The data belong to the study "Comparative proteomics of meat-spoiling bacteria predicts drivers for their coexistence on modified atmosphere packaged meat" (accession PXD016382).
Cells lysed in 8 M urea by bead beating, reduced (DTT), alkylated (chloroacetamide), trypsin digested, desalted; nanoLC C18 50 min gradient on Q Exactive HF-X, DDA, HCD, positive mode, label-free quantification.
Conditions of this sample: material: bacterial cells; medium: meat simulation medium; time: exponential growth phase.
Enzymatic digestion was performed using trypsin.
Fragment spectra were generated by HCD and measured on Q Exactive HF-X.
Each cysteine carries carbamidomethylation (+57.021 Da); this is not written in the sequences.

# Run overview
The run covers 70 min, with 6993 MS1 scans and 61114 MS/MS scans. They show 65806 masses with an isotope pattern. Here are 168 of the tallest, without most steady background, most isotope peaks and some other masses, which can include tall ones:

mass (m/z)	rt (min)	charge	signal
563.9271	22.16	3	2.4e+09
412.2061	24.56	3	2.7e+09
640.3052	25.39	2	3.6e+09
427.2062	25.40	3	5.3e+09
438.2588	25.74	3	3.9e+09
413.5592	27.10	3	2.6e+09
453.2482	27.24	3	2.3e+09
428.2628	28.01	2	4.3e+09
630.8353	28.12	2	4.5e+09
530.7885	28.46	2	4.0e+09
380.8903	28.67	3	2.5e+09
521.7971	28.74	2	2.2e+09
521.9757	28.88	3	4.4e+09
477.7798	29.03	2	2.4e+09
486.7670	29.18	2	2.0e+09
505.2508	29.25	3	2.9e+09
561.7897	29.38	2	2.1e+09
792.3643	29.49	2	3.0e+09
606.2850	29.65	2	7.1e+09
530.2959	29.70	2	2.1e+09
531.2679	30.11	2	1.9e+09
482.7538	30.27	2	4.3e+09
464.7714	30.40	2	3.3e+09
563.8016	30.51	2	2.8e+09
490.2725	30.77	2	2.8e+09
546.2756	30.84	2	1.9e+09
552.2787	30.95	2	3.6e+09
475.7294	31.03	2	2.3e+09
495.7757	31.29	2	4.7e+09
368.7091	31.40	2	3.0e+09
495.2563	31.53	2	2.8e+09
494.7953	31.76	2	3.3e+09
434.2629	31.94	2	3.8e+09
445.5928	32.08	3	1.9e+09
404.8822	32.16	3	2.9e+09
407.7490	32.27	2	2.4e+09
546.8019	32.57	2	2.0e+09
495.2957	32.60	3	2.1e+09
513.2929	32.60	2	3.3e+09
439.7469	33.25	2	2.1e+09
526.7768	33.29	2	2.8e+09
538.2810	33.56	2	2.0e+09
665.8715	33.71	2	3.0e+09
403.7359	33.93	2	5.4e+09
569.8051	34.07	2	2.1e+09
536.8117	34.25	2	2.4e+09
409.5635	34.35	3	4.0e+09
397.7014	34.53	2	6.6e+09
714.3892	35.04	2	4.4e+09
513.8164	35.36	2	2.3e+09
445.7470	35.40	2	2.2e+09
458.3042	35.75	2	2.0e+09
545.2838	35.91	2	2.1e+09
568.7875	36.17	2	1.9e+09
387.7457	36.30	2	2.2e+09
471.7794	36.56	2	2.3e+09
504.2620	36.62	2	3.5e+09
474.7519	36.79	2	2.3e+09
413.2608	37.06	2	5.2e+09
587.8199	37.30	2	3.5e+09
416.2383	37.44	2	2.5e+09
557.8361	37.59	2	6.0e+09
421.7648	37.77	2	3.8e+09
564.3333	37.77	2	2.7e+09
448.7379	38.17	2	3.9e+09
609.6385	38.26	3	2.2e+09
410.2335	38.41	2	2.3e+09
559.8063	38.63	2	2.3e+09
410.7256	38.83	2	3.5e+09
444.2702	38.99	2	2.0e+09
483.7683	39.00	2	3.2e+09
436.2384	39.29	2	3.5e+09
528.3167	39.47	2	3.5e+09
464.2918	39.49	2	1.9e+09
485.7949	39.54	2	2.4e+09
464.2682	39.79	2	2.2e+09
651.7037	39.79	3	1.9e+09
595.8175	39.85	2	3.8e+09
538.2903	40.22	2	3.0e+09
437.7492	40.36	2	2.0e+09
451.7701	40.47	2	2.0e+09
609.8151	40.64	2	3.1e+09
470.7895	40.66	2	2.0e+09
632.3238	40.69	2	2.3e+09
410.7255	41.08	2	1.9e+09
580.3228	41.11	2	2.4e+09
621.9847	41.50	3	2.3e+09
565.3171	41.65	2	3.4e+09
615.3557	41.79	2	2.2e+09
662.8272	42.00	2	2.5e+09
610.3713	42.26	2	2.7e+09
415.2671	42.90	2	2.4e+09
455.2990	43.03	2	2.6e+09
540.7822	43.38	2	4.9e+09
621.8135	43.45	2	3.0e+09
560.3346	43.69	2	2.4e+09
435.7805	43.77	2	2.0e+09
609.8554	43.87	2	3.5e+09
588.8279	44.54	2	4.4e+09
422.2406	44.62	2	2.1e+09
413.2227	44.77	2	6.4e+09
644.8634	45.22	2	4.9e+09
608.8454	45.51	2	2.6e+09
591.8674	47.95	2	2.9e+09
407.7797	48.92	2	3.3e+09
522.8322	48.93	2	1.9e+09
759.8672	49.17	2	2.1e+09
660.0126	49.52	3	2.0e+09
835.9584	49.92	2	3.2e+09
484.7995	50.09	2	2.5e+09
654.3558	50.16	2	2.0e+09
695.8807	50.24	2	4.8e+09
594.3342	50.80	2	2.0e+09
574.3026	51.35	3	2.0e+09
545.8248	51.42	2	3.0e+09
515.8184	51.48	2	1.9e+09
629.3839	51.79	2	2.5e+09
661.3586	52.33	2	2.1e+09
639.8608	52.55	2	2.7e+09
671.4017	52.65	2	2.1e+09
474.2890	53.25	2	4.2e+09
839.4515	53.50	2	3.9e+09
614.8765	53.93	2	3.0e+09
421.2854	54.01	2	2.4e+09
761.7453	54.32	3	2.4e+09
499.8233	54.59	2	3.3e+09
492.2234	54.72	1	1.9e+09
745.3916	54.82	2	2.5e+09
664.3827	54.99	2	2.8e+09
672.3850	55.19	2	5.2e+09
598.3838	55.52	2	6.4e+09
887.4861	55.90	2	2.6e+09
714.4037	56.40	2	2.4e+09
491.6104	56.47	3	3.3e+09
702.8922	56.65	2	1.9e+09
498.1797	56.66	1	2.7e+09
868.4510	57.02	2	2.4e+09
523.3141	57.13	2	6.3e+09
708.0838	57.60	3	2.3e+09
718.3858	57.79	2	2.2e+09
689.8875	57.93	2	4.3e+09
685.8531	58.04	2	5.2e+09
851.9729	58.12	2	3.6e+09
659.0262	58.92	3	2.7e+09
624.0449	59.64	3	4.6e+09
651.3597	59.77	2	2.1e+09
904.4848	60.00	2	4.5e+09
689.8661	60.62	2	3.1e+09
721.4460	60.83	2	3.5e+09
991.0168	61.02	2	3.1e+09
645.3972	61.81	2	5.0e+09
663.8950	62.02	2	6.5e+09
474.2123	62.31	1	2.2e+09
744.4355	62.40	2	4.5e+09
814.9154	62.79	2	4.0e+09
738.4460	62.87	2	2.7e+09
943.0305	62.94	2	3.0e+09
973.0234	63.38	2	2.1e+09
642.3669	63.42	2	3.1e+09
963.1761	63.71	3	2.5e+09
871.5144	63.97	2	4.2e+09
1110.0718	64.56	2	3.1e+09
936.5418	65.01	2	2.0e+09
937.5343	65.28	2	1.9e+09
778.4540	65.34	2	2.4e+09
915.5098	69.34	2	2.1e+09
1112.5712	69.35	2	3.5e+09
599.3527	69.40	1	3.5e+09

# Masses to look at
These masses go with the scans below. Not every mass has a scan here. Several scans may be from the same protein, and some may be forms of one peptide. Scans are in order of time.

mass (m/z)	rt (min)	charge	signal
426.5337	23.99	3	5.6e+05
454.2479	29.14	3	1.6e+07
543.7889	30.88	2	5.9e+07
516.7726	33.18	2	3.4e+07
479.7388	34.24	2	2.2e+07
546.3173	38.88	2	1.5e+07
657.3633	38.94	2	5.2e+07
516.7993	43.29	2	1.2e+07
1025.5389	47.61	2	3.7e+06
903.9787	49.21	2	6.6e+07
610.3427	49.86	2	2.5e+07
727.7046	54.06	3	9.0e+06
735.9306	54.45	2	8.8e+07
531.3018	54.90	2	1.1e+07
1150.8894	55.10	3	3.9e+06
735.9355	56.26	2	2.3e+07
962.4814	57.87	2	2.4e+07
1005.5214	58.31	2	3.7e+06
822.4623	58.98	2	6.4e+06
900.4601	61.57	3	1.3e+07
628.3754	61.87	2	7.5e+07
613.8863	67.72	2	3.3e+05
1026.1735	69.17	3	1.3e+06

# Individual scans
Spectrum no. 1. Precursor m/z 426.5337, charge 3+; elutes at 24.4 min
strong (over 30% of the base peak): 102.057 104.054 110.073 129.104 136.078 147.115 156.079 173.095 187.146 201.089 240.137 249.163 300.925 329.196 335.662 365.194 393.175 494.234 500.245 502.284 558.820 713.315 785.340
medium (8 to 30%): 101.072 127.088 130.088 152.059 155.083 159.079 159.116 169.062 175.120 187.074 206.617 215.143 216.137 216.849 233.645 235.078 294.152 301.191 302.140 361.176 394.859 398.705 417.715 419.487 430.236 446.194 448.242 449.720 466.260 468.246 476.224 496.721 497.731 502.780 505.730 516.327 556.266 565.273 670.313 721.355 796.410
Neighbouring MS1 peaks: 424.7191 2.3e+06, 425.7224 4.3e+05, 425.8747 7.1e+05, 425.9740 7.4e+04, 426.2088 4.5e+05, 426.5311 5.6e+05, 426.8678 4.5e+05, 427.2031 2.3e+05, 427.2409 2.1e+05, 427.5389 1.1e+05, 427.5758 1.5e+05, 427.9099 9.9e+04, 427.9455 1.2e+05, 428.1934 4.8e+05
Potential peptides: not identified

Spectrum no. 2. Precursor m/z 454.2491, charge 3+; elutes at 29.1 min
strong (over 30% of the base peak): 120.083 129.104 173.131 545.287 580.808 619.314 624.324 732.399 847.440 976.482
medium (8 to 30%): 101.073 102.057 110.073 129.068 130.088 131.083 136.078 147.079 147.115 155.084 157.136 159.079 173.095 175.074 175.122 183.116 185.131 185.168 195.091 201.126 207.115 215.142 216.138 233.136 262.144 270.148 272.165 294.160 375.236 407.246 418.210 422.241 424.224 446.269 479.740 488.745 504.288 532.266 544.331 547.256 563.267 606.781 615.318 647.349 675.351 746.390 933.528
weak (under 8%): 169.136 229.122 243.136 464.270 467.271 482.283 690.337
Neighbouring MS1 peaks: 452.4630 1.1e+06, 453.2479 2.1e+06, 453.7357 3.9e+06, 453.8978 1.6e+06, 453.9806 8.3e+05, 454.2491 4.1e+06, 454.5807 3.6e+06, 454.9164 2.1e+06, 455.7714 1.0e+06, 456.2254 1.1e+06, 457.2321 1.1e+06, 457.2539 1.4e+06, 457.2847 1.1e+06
Potential peptides:
* ISAIETAKENER - 99%
Fragment ions:
E immonium: 102.06
a2: 173.13
y1: 175.12
b2-H2O: 183.12
b2: 201.13
b3: 272.17
y3: 418.21
y7^2: 424.22
y8-H2O^2: 479.74
y8^2: 488.75
y9^2: 545.29
y4: 547.26
y10^2: 580.81
y11-H2O^2: 615.32
y11^2: 624.32
y5: 675.35
y6: 746.39
y7: 847.44
y8: 976.48

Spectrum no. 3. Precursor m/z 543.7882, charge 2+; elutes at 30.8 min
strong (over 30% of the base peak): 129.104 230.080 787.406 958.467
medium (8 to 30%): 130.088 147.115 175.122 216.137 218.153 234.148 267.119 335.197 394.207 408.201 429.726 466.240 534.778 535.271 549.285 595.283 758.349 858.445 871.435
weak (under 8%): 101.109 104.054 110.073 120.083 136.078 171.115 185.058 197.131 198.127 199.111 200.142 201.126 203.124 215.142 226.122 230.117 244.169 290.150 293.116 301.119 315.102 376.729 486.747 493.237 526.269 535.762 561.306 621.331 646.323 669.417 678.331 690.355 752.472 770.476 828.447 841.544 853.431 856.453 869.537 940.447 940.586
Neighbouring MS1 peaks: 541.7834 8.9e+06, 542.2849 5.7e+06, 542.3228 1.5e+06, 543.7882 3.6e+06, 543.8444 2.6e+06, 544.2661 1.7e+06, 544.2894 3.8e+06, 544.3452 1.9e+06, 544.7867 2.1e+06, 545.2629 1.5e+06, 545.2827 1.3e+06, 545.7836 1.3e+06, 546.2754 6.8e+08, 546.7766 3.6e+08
Potential peptides:
* KSIYEMTSK - 99%
Fragment ions:
a1: 101.11
M immonium: 104.05
y1-H2O: 129.10
y1-NH3: 130.09
Y immonium: 136.08
y1: 147.12
b2-H2O: 198.13
b2-NH3: 199.11
b2: 216.14
y2: 234.15
y3: 335.20
y4: 466.24
int SIYE: 493.24
p-H2O^2: 534.78
p-NH3^2: 535.27
y5: 595.28
b5: 621.33
y6: 758.35
b7: 853.43
y7: 871.44
y8: 958.47

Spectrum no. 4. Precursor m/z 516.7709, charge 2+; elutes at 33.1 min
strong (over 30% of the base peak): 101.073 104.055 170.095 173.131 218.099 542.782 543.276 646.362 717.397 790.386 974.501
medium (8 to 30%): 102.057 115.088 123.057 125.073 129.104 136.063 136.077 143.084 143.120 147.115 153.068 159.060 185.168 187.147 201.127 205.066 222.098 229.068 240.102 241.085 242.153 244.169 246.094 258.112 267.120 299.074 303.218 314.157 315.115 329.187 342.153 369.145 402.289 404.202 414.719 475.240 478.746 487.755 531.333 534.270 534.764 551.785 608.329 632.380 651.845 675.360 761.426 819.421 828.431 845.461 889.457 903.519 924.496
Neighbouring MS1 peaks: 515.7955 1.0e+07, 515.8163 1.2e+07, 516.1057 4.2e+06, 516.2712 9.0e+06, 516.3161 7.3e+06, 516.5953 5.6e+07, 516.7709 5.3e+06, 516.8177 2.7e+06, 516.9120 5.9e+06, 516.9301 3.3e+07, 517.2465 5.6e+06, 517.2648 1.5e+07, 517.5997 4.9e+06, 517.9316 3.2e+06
Potential peptides: unassigned

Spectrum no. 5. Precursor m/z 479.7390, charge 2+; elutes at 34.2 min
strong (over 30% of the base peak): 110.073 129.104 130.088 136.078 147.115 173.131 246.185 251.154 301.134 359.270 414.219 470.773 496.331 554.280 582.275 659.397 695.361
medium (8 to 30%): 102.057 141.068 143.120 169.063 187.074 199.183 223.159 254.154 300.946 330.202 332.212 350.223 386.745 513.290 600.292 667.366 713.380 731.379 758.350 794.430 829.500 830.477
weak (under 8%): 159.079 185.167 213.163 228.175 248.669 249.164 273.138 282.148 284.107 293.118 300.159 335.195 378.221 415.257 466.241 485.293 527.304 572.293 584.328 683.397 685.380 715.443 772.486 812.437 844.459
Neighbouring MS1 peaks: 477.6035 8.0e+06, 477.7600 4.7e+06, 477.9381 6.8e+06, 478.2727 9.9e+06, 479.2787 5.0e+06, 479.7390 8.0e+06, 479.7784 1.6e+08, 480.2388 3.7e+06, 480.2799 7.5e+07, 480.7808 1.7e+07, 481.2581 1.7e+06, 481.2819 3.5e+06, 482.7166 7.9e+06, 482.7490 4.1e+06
Compared with scan 3, this peptide measures about 128.10 Da lighter. The peaks in common include scan 3's y1, y3, y4 and y6.
Potential peptides:
* SIYEMTSK - 95%
Fragment ions:
y1-NH3: 130.09
Y immonium: 136.08
y1: 147.12
a2: 173.13
y3: 335.20
y4: 466.24
y6: 758.35

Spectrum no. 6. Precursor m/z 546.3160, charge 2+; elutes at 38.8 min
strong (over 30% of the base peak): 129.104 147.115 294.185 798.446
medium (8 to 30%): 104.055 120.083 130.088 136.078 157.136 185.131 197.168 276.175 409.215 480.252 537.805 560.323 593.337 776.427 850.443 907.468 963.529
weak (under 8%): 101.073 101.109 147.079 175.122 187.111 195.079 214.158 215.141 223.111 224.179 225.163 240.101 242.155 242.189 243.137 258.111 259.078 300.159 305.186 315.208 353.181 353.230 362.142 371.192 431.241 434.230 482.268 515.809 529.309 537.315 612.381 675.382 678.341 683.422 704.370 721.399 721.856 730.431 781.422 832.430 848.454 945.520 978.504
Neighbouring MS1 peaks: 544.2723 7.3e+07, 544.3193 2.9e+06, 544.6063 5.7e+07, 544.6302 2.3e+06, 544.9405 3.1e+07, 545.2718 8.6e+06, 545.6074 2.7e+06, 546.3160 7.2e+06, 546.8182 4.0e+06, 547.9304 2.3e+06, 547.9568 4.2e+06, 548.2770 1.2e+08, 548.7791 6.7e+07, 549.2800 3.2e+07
Potential peptides:
* KLEQLADFK - 99%
Fragment ions:
Q immonium: 101.07
a1: 101.11
F immonium: 120.08
y1-H2O: 129.10
y1-NH3: 130.09
y1: 147.12
int LA-CO: 157.14
int LA: 185.13
int QL-CO: 214.16
int LE-CO: 215.14
b2-H2O: 224.18
b2-NH3: 225.16
int EQ-H2O: 240.10
int QL: 242.16
b2: 242.19
int LE: 243.14
int EQ: 258.11
y2-H2O: 276.18
y2: 294.19
int LAD: 300.16
y3: 409.22
y4: 480.25
y8^2: 482.27
p-H2O^2: 537.32
p-NH3^2: 537.81
y5: 593.34
b5: 612.38
b6: 683.42
y6-NH3: 704.37
y6: 721.40
b7-NH3: 781.42
b7: 798.45
y7-H2O: 832.43
y7: 850.44
b8: 945.52
y8: 963.53

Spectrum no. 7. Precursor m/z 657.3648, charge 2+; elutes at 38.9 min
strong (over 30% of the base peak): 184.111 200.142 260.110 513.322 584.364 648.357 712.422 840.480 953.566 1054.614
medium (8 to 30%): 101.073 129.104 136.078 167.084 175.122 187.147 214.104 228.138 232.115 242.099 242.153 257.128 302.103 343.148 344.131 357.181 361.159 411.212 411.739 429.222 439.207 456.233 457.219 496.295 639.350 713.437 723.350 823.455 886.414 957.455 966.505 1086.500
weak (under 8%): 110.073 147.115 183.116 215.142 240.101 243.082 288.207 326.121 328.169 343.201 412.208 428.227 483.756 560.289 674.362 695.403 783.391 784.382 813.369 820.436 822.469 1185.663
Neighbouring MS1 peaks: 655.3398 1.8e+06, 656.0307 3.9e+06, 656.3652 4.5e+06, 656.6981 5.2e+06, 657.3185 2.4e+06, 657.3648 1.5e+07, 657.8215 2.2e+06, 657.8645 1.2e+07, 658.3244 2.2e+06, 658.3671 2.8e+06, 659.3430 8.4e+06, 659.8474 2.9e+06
Potential peptides:
* QMTIQQAPQIR - 99%
Fragment ions:
a1: 101.07
y1: 175.12
int TI-CO: 187.15
int TI: 215.14
a2: 232.12
b2-H2O: 242.10
int IQ: 242.15
b2-NH3: 243.08
int QQ: 257.13
b2: 260.11
y2: 288.21
int QQA: 328.17
b3-H2O: 343.15
int TIQ: 343.20
b3-NH3: 344.13
b3: 361.16
b4-H2O: 456.23
b4-NH3: 457.22
y4-NH3: 496.30
y4: 513.32
y5: 584.36
p-H2O^2: 648.36
y6: 712.42
b7-H2O: 783.39
b7-NH3: 784.38
y7-NH3: 823.46
y7: 840.48
y8: 953.57
y9: 1054.61
y10: 1185.66

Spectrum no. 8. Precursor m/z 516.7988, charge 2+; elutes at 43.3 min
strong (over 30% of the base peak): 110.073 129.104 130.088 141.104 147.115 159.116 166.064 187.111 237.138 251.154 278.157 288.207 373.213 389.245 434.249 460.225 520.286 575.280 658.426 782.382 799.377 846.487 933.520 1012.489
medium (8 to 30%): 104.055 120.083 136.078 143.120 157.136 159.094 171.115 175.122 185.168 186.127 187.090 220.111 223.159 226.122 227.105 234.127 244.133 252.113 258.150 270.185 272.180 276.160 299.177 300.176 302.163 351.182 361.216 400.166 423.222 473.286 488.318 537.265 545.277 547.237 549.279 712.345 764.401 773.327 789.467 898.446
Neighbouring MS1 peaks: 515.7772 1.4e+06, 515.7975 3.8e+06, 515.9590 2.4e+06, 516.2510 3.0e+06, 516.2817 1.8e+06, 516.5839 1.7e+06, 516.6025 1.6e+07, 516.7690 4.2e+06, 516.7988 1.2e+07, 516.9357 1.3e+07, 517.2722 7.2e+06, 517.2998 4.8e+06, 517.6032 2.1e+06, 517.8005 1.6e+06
Potential peptides:
* VSGMGIVIEK - 99%
Fragment ions:
M immonium: 104.06
y1-H2O: 129.10
y1-NH3: 130.09
y1: 147.12
a2: 159.12
b2: 187.11
b3-H2O: 226.12
b3: 244.13
y2-H2O: 258.15
int GIV: 270.19
y2: 276.16
y3: 389.25
y4: 488.32
b6: 545.28
y6: 658.43
y7: 789.47
y8: 846.49
y9: 933.52
Another precursor seems to contribute: IWVHNVSYDGVMK (3+), giving y2 278.16, b2 300.18, y4 434.25, y5 549.28, y6 712.35, y7 799.38, y8 898.45, y9 1012.49

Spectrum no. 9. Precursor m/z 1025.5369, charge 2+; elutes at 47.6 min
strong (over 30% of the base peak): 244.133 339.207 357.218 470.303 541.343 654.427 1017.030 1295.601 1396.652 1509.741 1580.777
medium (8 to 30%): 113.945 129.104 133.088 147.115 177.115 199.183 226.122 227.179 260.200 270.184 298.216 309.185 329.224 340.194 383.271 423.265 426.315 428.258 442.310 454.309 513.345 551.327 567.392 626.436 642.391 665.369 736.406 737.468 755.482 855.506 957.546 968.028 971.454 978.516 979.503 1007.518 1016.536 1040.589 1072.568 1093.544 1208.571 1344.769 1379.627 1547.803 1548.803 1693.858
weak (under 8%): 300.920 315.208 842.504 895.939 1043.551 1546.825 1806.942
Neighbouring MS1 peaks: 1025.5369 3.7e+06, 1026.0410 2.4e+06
Potential peptides:
* DKLLALTSDDNQANQYLK - 99%
Fragment ions:
y1-H2O: 129.10
y1: 147.12
int LL-CO: 199.18
b2-H2O: 226.12
int LL: 227.18
b2: 244.13
y2: 260.20
int LLA: 298.22
a3: 329.22
b3-H2O: 339.21
b3-NH3: 340.19
b3: 357.22
y3: 423.27
int KLLA: 426.32
a4: 442.31
b4: 470.30
a5: 513.35
b5: 541.34
y4: 551.33
a6: 626.44
b6: 654.43
y5: 665.37
y6: 736.41
b7-H2O: 737.47
b7: 755.48
b8: 842.50
b16^2: 895.94
b9: 957.55
y17^2: 968.03
y8: 978.52
p-H2O^2: 1016.54
p-NH3^2: 1017.03
b10: 1072.57
y9: 1093.54
y10: 1208.57
y11: 1295.60
y12-NH3: 1379.63
y12: 1396.65
y13: 1509.74
y14: 1580.78
y15: 1693.86
y16: 1806.94

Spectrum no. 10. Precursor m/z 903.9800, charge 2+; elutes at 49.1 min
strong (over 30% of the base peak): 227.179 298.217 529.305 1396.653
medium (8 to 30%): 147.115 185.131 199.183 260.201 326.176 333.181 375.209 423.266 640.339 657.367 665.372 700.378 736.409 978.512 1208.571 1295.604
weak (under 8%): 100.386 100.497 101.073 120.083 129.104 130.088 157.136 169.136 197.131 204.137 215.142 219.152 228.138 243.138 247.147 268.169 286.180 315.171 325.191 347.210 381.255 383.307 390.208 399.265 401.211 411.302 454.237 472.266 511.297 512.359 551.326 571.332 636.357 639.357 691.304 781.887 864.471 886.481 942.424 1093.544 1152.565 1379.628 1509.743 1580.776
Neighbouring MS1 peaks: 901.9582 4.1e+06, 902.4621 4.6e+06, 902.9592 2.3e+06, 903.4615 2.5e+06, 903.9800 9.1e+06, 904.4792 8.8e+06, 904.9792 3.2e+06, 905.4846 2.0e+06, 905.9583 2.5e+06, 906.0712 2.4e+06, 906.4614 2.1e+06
Compared with scan 9, the neutral mass is about 243.11 Da lighter. The peaks in common include that scan's y6, y8, y9, y10, y11, y12, y13 and y14. Moved by the same mass: that scan's b6 to 411.30 (b4 here).
Potential peptides:
* LLALTSDDNQANQYLK - 99%
Fragment ions:
Q immonium: 101.07
y1-H2O: 129.10
y1-NH3: 130.09
y1: 147.12
int LA-CO: 157.14
int LA: 185.13
int LT-H2O: 197.13
a2: 199.18
int LT: 215.14
b2: 227.18
y2: 260.20
int ALT-H2O: 268.17
int ALT: 286.18
b3: 298.22
a4: 383.31
int LALT: 399.27
b4: 411.30
y3: 423.27
y4: 551.33
y5: 665.37
y6: 736.41
y14-H2O^2: 781.89
y7: 864.47
y8: 978.51
y9: 1093.54
y10: 1208.57
y11: 1295.60
y12-NH3: 1379.63
y12: 1396.65
y13: 1509.74
y14: 1580.78

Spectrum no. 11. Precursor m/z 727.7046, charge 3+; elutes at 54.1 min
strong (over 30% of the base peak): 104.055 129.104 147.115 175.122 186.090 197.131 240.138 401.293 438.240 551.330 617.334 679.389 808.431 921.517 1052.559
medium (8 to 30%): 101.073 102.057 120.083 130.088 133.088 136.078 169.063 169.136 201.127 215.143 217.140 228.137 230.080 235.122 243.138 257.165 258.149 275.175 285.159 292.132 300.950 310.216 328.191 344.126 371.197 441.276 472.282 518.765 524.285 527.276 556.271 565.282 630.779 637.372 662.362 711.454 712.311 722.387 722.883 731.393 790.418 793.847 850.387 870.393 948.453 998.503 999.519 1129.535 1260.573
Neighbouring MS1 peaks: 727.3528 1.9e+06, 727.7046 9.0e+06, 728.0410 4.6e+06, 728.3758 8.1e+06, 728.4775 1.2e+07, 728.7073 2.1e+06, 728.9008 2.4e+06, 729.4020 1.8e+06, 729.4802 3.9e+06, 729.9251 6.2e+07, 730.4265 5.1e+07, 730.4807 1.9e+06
Potential peptides:
* EKNGLLNDNMMLEQLYQK - 99%
Fragment ions:
Q immonium: 101.07
a1: 102.06
M immonium: 104.06
y1-H2O: 129.10
y1-NH3: 130.09
Y immonium: 136.08
y1: 147.12
int LE-CO: 215.14
int LN: 228.14
int ND: 230.08
b2-H2O: 240.14
int LE: 243.14
y2-H2O: 257.17
b2: 258.15
y2: 275.18
int NGL: 285.16
int YQ: 292.13
int NDN: 344.13
int LEQ: 371.20
y3: 438.24
b5-H2O: 524.29
y4: 551.33
b10-H2O^2: 556.27
b10^2: 565.28
b6-H2O: 637.37
y5-NH3: 662.36
y5: 679.39
y6-H2O: 790.42
y6: 808.43
y7: 921.52
b9: 998.50
y8: 1052.56

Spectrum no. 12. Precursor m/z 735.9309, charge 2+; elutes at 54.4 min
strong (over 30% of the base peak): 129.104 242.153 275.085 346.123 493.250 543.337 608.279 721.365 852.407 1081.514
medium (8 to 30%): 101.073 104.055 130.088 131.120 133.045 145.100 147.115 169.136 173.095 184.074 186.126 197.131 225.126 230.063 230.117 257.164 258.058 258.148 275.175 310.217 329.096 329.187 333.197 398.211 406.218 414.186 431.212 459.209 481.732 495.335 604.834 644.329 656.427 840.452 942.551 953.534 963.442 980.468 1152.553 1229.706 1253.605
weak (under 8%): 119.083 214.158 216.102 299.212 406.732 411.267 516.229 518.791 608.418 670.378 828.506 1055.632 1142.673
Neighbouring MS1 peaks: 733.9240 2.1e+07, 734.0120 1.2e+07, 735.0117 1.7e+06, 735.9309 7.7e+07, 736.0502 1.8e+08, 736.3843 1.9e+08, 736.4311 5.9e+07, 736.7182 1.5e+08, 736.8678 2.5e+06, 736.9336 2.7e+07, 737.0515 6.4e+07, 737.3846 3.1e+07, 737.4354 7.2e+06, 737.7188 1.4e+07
Potential peptides:
* IQSSINTAIPLWK - 99%
Fragment ions:
Q immonium: 101.07
y1-H2O: 129.10
y1-NH3: 130.09
y1: 147.12
a2: 214.16
b2-NH3: 225.13
b2: 242.15
b3: 329.19
y2: 333.20
b4-H2O: 398.21
y4: 543.34
y5: 656.43
y12-H2O^2: 670.38
y7: 828.51
y8: 942.55
y9: 1055.63
y10: 1142.67
y11: 1229.71

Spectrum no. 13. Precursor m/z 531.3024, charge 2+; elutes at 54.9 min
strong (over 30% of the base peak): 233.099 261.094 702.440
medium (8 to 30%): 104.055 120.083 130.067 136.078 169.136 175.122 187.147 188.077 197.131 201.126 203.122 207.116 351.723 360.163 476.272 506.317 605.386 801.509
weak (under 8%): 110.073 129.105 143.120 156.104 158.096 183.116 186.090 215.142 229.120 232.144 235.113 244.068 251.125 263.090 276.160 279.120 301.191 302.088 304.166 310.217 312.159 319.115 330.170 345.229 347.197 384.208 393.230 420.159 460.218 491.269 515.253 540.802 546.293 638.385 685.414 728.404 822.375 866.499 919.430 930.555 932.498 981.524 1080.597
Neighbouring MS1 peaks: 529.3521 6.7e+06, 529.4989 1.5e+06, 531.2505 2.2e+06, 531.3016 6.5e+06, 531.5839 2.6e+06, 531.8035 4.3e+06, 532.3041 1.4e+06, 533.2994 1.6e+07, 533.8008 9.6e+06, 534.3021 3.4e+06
Potential peptides:
* MEVPVIFAR - 99%
Fragment ions:
M immonium: 104.06
F immonium: 120.08
y1-NH3: 158.10
int VP-CO: 169.14
y1: 175.12
int VP: 197.13
int EV-CO: 201.13
int EV: 229.12
a2: 233.10
b2: 261.09
int PVI: 310.22
y6^2: 351.72
b3: 360.16
y3: 393.23
y4: 506.32
y5: 605.39
y6-NH3: 685.41
y6: 702.44
y7: 801.51
y8: 930.56
Another precursor seems to contribute: AYFMVDDLNHLVR (3+), giving b2 235.11, y5 638.39, y7 866.50, y8 981.52, y9 1080.60

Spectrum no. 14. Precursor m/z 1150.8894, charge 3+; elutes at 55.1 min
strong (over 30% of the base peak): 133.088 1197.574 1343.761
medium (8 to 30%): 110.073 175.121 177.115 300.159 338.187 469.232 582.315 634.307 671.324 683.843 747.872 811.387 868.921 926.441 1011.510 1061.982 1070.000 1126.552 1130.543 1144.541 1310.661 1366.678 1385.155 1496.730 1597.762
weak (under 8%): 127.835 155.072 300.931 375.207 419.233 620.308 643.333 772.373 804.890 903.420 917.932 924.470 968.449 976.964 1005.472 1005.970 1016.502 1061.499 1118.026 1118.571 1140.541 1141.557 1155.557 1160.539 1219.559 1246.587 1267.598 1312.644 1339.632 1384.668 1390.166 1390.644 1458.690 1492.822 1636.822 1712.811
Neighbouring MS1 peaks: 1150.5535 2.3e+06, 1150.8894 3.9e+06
Potential peptides:
* LGEFSHTMLNHVQNQDTGEIGESLNDLMYR isolated at M+2 - 99%
Fragment ions:
H immonium: 110.07
y1: 175.12
b3: 300.16
y2: 338.19
y3: 469.23
y4: 582.32
b11^2: 634.31
a6: 643.33
b6: 671.32
b12^2: 683.84
b13^2: 747.87
b7: 772.37
b14^2: 804.89
y6: 811.39
b15^2: 868.92
b8: 903.42
b16-NH3^2: 917.93
y7: 924.47
b16^2: 926.44
b17-NH3^2: 968.45
b17^2: 976.96
b18^2: 1005.47
b18^2 13C: 1005.97
y8: 1011.51
b9: 1016.50
b19-NH3^2: 1061.50
b19^2: 1070.00
b20-NH3^2: 1118.03
b20^2: 1126.55
b10: 1130.54
y9: 1140.54
p-NH3^3: 1144.54
y10: 1197.57
b22^2: 1219.56
b11: 1267.60
y11: 1310.66
b12: 1366.68
y13: 1496.73
y14: 1597.76
y15: 1712.81

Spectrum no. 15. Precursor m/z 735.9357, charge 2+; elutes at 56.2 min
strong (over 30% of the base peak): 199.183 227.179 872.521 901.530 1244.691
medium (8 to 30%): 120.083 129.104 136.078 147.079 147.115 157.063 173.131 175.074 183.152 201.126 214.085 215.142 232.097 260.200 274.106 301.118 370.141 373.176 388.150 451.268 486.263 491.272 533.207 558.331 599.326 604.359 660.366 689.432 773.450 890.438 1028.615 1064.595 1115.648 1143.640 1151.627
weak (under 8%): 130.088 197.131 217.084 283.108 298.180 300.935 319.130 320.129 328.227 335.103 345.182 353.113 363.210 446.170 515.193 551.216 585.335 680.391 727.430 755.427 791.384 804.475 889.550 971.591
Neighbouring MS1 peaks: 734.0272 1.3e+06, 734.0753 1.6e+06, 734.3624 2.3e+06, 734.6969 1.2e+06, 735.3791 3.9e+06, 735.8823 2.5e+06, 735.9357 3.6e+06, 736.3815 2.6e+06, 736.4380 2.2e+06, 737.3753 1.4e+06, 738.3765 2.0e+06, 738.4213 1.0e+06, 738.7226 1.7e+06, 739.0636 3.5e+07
Potential peptides:
* ILTDGVVLGEDVLK - 99%
Fragment ions:
y1-H2O: 129.10
y1-NH3: 130.09
y1: 147.12
a2: 199.18
b2: 227.18
y2: 260.20
int TDG: 274.11
b3: 328.23
int TDGV: 373.18
y5-H2O: 585.34
y6: 660.37
y7: 773.45
y8: 872.52
y9: 971.59
y10: 1028.62
y11: 1143.64
y12: 1244.69

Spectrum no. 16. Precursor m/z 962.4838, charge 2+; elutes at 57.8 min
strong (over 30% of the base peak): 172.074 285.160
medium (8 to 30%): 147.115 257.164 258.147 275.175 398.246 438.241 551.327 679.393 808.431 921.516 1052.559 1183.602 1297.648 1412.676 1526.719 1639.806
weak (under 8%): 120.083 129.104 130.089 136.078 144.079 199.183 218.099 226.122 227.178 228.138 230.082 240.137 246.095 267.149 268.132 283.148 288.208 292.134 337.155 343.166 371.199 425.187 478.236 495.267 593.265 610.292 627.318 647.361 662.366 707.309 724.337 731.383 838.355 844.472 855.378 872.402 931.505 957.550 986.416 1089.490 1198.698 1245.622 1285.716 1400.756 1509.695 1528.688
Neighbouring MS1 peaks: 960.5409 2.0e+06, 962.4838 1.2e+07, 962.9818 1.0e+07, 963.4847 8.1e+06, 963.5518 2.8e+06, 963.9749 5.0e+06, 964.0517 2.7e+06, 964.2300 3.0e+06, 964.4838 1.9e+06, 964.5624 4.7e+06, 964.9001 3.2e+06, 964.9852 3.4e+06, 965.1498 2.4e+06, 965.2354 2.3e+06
Against scan 11, this peptide measures about 257.14 Da lighter. Shared peaks include scan 11's y1, y2, y3, y4, y5, y6, y7 and y8.
Potential peptides:
* NGLLNDNMMLEQLYQK - 99%
Fragment ions:
y1-H2O: 129.10
y1-NH3: 130.09
Y immonium: 136.08
a2: 144.08
y1: 147.12
b2: 172.07
int LL-CO: 199.18
int NM-CO: 218.10
int LL: 227.18
int LN: 228.14
int ND: 230.08
int NM: 246.10
a3: 257.16
y2-NH3: 258.15
b3-H2O: 267.15
b3-NH3: 268.13
y2: 275.18
b3: 285.16
int YQ: 292.13
int LND: 343.17
int LEQ: 371.20
b4: 398.25
y3: 438.24
b5-NH3: 495.27
y4: 551.33
b6-NH3: 610.29
b6: 627.32
y5-NH3: 662.37
y5: 679.39
b7-NH3: 724.34
y6: 808.43
b8-NH3: 855.38
b8: 872.40
y7: 921.52
b9-NH3: 986.42
y8: 1052.56
y9: 1183.60
y10: 1297.65
y11: 1412.68
y12-NH3: 1509.70
y12: 1526.72
y13: 1639.81

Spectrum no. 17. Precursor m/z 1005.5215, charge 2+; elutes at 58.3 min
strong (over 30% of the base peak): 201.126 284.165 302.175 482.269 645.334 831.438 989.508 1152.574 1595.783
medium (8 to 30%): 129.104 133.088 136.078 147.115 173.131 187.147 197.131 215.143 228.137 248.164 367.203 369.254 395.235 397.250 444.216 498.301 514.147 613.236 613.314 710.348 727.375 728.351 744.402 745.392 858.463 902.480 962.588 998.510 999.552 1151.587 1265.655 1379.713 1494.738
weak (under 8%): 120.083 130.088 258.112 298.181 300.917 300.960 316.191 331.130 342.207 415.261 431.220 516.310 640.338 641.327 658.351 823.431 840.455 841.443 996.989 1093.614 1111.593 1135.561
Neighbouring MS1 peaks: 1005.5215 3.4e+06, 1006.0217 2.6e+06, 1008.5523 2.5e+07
Potential peptides:
* SLTLTDNLYSASVYSFTK - 99%
Fragment ions:
F immonium: 120.08
y1-H2O: 129.10
y1-NH3: 130.09
Y immonium: 136.08
y1: 147.12
a2: 173.13
int LT-CO: 187.15
int LT-H2O: 197.13
b2: 201.13
int LT: 215.14
int NL: 228.14
y2: 248.16
b3-H2O: 284.17
int TLT-H2O: 298.18
b3: 302.18
int TLT: 316.19
int TDN: 331.13
y3: 395.24
b4-H2O: 397.25
b4: 415.26
int TLTD: 431.22
int LTDN: 444.22
y4: 482.27
b5-H2O: 498.30
b5: 516.31
y5: 645.33
b7-H2O: 727.38
b7-NH3: 728.35
y6: 744.40
y7: 831.44
b8-H2O: 840.46
b8-NH3: 841.44
b8: 858.46
y8: 902.48
y9: 989.51
y10: 1152.57
y11: 1265.66
y12: 1379.71
y13: 1494.74
y14: 1595.78

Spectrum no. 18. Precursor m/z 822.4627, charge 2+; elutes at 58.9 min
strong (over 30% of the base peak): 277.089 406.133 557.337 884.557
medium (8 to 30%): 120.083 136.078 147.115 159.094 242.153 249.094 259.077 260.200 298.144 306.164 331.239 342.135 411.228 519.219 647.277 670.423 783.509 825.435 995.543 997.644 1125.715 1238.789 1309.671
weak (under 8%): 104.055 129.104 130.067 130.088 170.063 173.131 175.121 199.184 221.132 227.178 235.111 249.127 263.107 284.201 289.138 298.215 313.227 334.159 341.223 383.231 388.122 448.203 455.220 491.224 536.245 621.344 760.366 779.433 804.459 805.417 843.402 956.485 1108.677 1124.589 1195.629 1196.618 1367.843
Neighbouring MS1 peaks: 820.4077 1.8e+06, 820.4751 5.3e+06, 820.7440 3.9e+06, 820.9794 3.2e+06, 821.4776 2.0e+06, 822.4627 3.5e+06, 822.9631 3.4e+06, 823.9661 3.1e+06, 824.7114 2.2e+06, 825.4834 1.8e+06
Potential peptides:
* M(ox)EELQLTLIPEAIK - 99%
Fragment ions:
M immonium: 104.06
y1-H2O: 129.10
y1-NH3: 130.09
y1: 147.12
int LI-CO: 199.18
int LI: 227.18
int LQ: 242.15
a2: 249.09
b2-H2O: 259.08
y2: 260.20
b2: 277.09
int PEA: 298.14
y3-H2O: 313.23
y3: 331.24
b3-CH4SO: 342.14
b3-H2O: 388.12
b3: 406.13
int IPEA: 411.23
b4-CH4SO: 455.22
a4: 491.22
b4: 519.22
y5: 557.34
b5: 647.28
y6: 670.42
b6: 760.37
y7: 783.51
b7-H2O: 843.40
y8: 884.56
b8-H2O: 956.49
y9: 997.64
y10-NH3: 1108.68
y11: 1238.79
y12: 1367.84

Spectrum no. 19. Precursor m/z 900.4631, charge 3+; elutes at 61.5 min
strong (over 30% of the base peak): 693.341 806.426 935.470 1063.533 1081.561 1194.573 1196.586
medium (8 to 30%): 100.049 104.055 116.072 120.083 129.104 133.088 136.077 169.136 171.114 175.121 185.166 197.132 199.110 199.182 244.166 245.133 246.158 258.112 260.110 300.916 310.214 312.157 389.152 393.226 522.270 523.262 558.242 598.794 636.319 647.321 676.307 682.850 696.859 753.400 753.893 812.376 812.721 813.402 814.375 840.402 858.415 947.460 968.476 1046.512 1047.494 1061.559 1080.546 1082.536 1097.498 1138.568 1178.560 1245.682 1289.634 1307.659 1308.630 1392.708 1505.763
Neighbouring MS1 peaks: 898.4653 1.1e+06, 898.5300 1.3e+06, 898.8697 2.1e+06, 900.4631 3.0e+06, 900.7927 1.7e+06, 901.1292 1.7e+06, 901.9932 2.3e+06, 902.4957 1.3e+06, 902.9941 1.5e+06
Potential peptides:
* VDNFLNHQIDPVLMQEIGNEFAR - 99%
Fragment ions:
M immonium: 104.06
F immonium: 120.08
int PV-CO: 169.14
int IG: 171.11
y1: 175.12
int PV: 197.13
int LM: 245.13
y2: 246.16
int QE: 258.11
int MQ: 260.11
int PVL: 310.21
int MQE: 389.15
y3: 393.23
y4: 522.27
y9-H2O^2: 523.26
b10^2: 598.79
y5: 636.32
b11^2: 647.32
y6-NH3: 676.31
y6: 693.34
b12^2: 696.86
b13^2: 753.40
y7: 806.43
b7: 840.40
y8: 935.47
b8: 968.48
y9-NH3: 1046.51
y9: 1063.53
b19-H2O^2: 1080.55
b9: 1081.56
b10-H2O: 1178.56
y10: 1194.57
b10: 1196.59
y11-H2O: 1289.63
y11: 1307.66
b12: 1392.71

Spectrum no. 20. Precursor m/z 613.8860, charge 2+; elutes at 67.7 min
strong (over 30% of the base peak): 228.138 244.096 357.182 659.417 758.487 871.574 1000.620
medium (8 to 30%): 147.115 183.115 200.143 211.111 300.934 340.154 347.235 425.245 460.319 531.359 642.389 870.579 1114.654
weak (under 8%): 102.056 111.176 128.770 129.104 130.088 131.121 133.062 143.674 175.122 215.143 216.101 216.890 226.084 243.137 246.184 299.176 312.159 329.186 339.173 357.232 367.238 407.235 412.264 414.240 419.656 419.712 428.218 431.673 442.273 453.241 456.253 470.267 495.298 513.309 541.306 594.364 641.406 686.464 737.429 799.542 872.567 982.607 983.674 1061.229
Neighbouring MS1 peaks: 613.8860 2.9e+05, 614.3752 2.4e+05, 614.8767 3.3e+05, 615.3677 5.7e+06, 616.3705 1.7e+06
Potential peptides:
* N(deam)QIAIALTLLR - 75%
* NQ(deam)IAIALTLLR - 20%
Fragment ions under the best match:
y1: 175.12
a2: 216.10
b2-H2O: 226.08
b2: 244.10
a3: 329.19
b3-H2O: 339.17
b3-NH3: 340.15
b3: 357.18
b4: 428.22
a5: 513.31
b5: 541.31
y6: 686.46
y7: 799.54
y8: 870.58
y9: 983.67

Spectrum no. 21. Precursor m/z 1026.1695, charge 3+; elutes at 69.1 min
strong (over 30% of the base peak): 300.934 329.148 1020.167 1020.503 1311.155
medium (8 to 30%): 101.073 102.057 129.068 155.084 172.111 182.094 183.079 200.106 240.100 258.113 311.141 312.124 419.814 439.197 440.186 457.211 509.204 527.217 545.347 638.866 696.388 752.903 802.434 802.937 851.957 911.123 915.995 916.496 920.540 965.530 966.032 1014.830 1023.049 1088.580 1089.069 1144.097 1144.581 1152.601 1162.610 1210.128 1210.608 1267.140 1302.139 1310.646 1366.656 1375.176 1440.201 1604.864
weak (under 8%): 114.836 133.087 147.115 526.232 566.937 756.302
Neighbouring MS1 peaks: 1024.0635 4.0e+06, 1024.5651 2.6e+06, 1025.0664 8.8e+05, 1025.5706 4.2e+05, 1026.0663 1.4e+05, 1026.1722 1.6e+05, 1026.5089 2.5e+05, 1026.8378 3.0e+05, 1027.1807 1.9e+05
Potential peptides:
* QAEQSNDQMDVQVVNDLNQFLDRLEK - 90%
Fragment ions:
a1: 101.07
E immonium: 102.06
y1: 147.12
a2: 172.11
b2-H2O: 182.09
b2-NH3: 183.08
b2: 200.11
int EQ-H2O: 240.10
int EQ: 258.11
b3-H2O: 311.14
b3-NH3: 312.12
b3: 329.15
b4-H2O: 439.20
b4-NH3: 440.19
b4: 457.21
b5-H2O: 526.23
b5-NH3: 527.22
y4: 545.35
y12^2: 752.90
b7-NH3: 756.30
y13^2: 802.43
y13^2 13C: 802.94
y14^2: 851.96
y15^2: 916.00
y15^2 13C: 916.50
y7: 920.54
y16^2: 965.53
y16^2 13C: 966.03
p-H2O^3: 1020.17
p-NH3^3: 1020.50
y17^2: 1023.05
y18^2: 1088.58
y19-NH3^2: 1144.10
y19^2: 1152.60
y20^2: 1210.13
y21^2: 1267.14
y22-NH3^2: 1302.14
y22^2: 1310.65
y22^2 13C: 1311.16

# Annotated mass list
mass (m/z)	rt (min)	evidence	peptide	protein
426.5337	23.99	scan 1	unknown	-
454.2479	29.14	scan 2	ISAIETAKENER	Toxic anion resistance protein (A0A2R8A1V5)
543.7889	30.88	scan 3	KSIYEMTSK	Toxic anion resistance protein (A0A2R8A1V5)
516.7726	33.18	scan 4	unknown	-
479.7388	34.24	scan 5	SIYEMTSK	Toxic anion resistance protein (A0A2R8A1V5)
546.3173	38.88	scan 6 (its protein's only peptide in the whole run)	KLEQLADFK	Integron-associated effector binding protein domain-containing protein (A0A2R7ZYL3) (rests on one peptide)
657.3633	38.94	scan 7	QMTIQQAPQIR	Toxic anion resistance protein (A0A2R8A1V5)
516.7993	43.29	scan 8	VSGMGIVIEK	xpt
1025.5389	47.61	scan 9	DKLLALTSDDNQANQYLK	Toxic anion resistance protein (A0A2R8A1V5)
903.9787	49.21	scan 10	LLALTSDDNQANQYLK	Toxic anion resistance protein (A0A2R8A1V5)
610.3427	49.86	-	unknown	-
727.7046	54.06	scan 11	EKNGLLNDNMMLEQLYQK	Toxic anion resistance protein (A0A2R8A1V5)
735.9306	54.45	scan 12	IQSSINTAIPLWK	Toxic anion resistance protein (A0A2R8A1V5)
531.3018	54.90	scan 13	MEVPVIFAR	xpt
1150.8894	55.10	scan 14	LGEFSHTMLNHVQNQDTGEIGESLNDLMYR isolated at M+2	Toxic anion resistance protein (A0A2R8A1V5)
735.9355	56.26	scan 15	ILTDGVVLGEDVLK	xpt
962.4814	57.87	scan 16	NGLLNDNMMLEQLYQK	Toxic anion resistance protein (A0A2R8A1V5)
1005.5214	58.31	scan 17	SLTLTDNLYSASVYSFTK	xpt
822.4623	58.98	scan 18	M(ox)EELQLTLIPEAIK	Toxic anion resistance protein (A0A2R8A1V5)
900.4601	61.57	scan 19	VDNFLNHQIDPVLMQEIGNEFAR	xpt
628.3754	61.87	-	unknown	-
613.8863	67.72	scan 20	N(deam)QIAIALTLLR (site uncertain)	Toxic anion resistance protein (A0A2R8A1V5)
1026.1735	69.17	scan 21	QAEQSNDQMDVQVVNDLNQFLDRLEK	Toxic anion resistance protein (A0A2R8A1V5)

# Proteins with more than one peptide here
- Scans 2, 3, 5, 7, 9, 10, 11, 12, 14, 16, 18, 20 and 21: 13 peptides of Toxic anion resistance protein (CKN69_12055, A0A2R8A1V5). These scans cover residues 94-123, 149-157, 175-192, 211-250, 260-270, 283-306, 334-345 and 394-411 of its 411 residues.
- Scans 8, 13, 15, 17 and 19: 5 peptides of Xanthine phosphoribosyltransferase (xpt, A0A7Z8G5F6). These scans cover residues 8-44, 72-80, 84-101 and 147-156 of its 194 residues.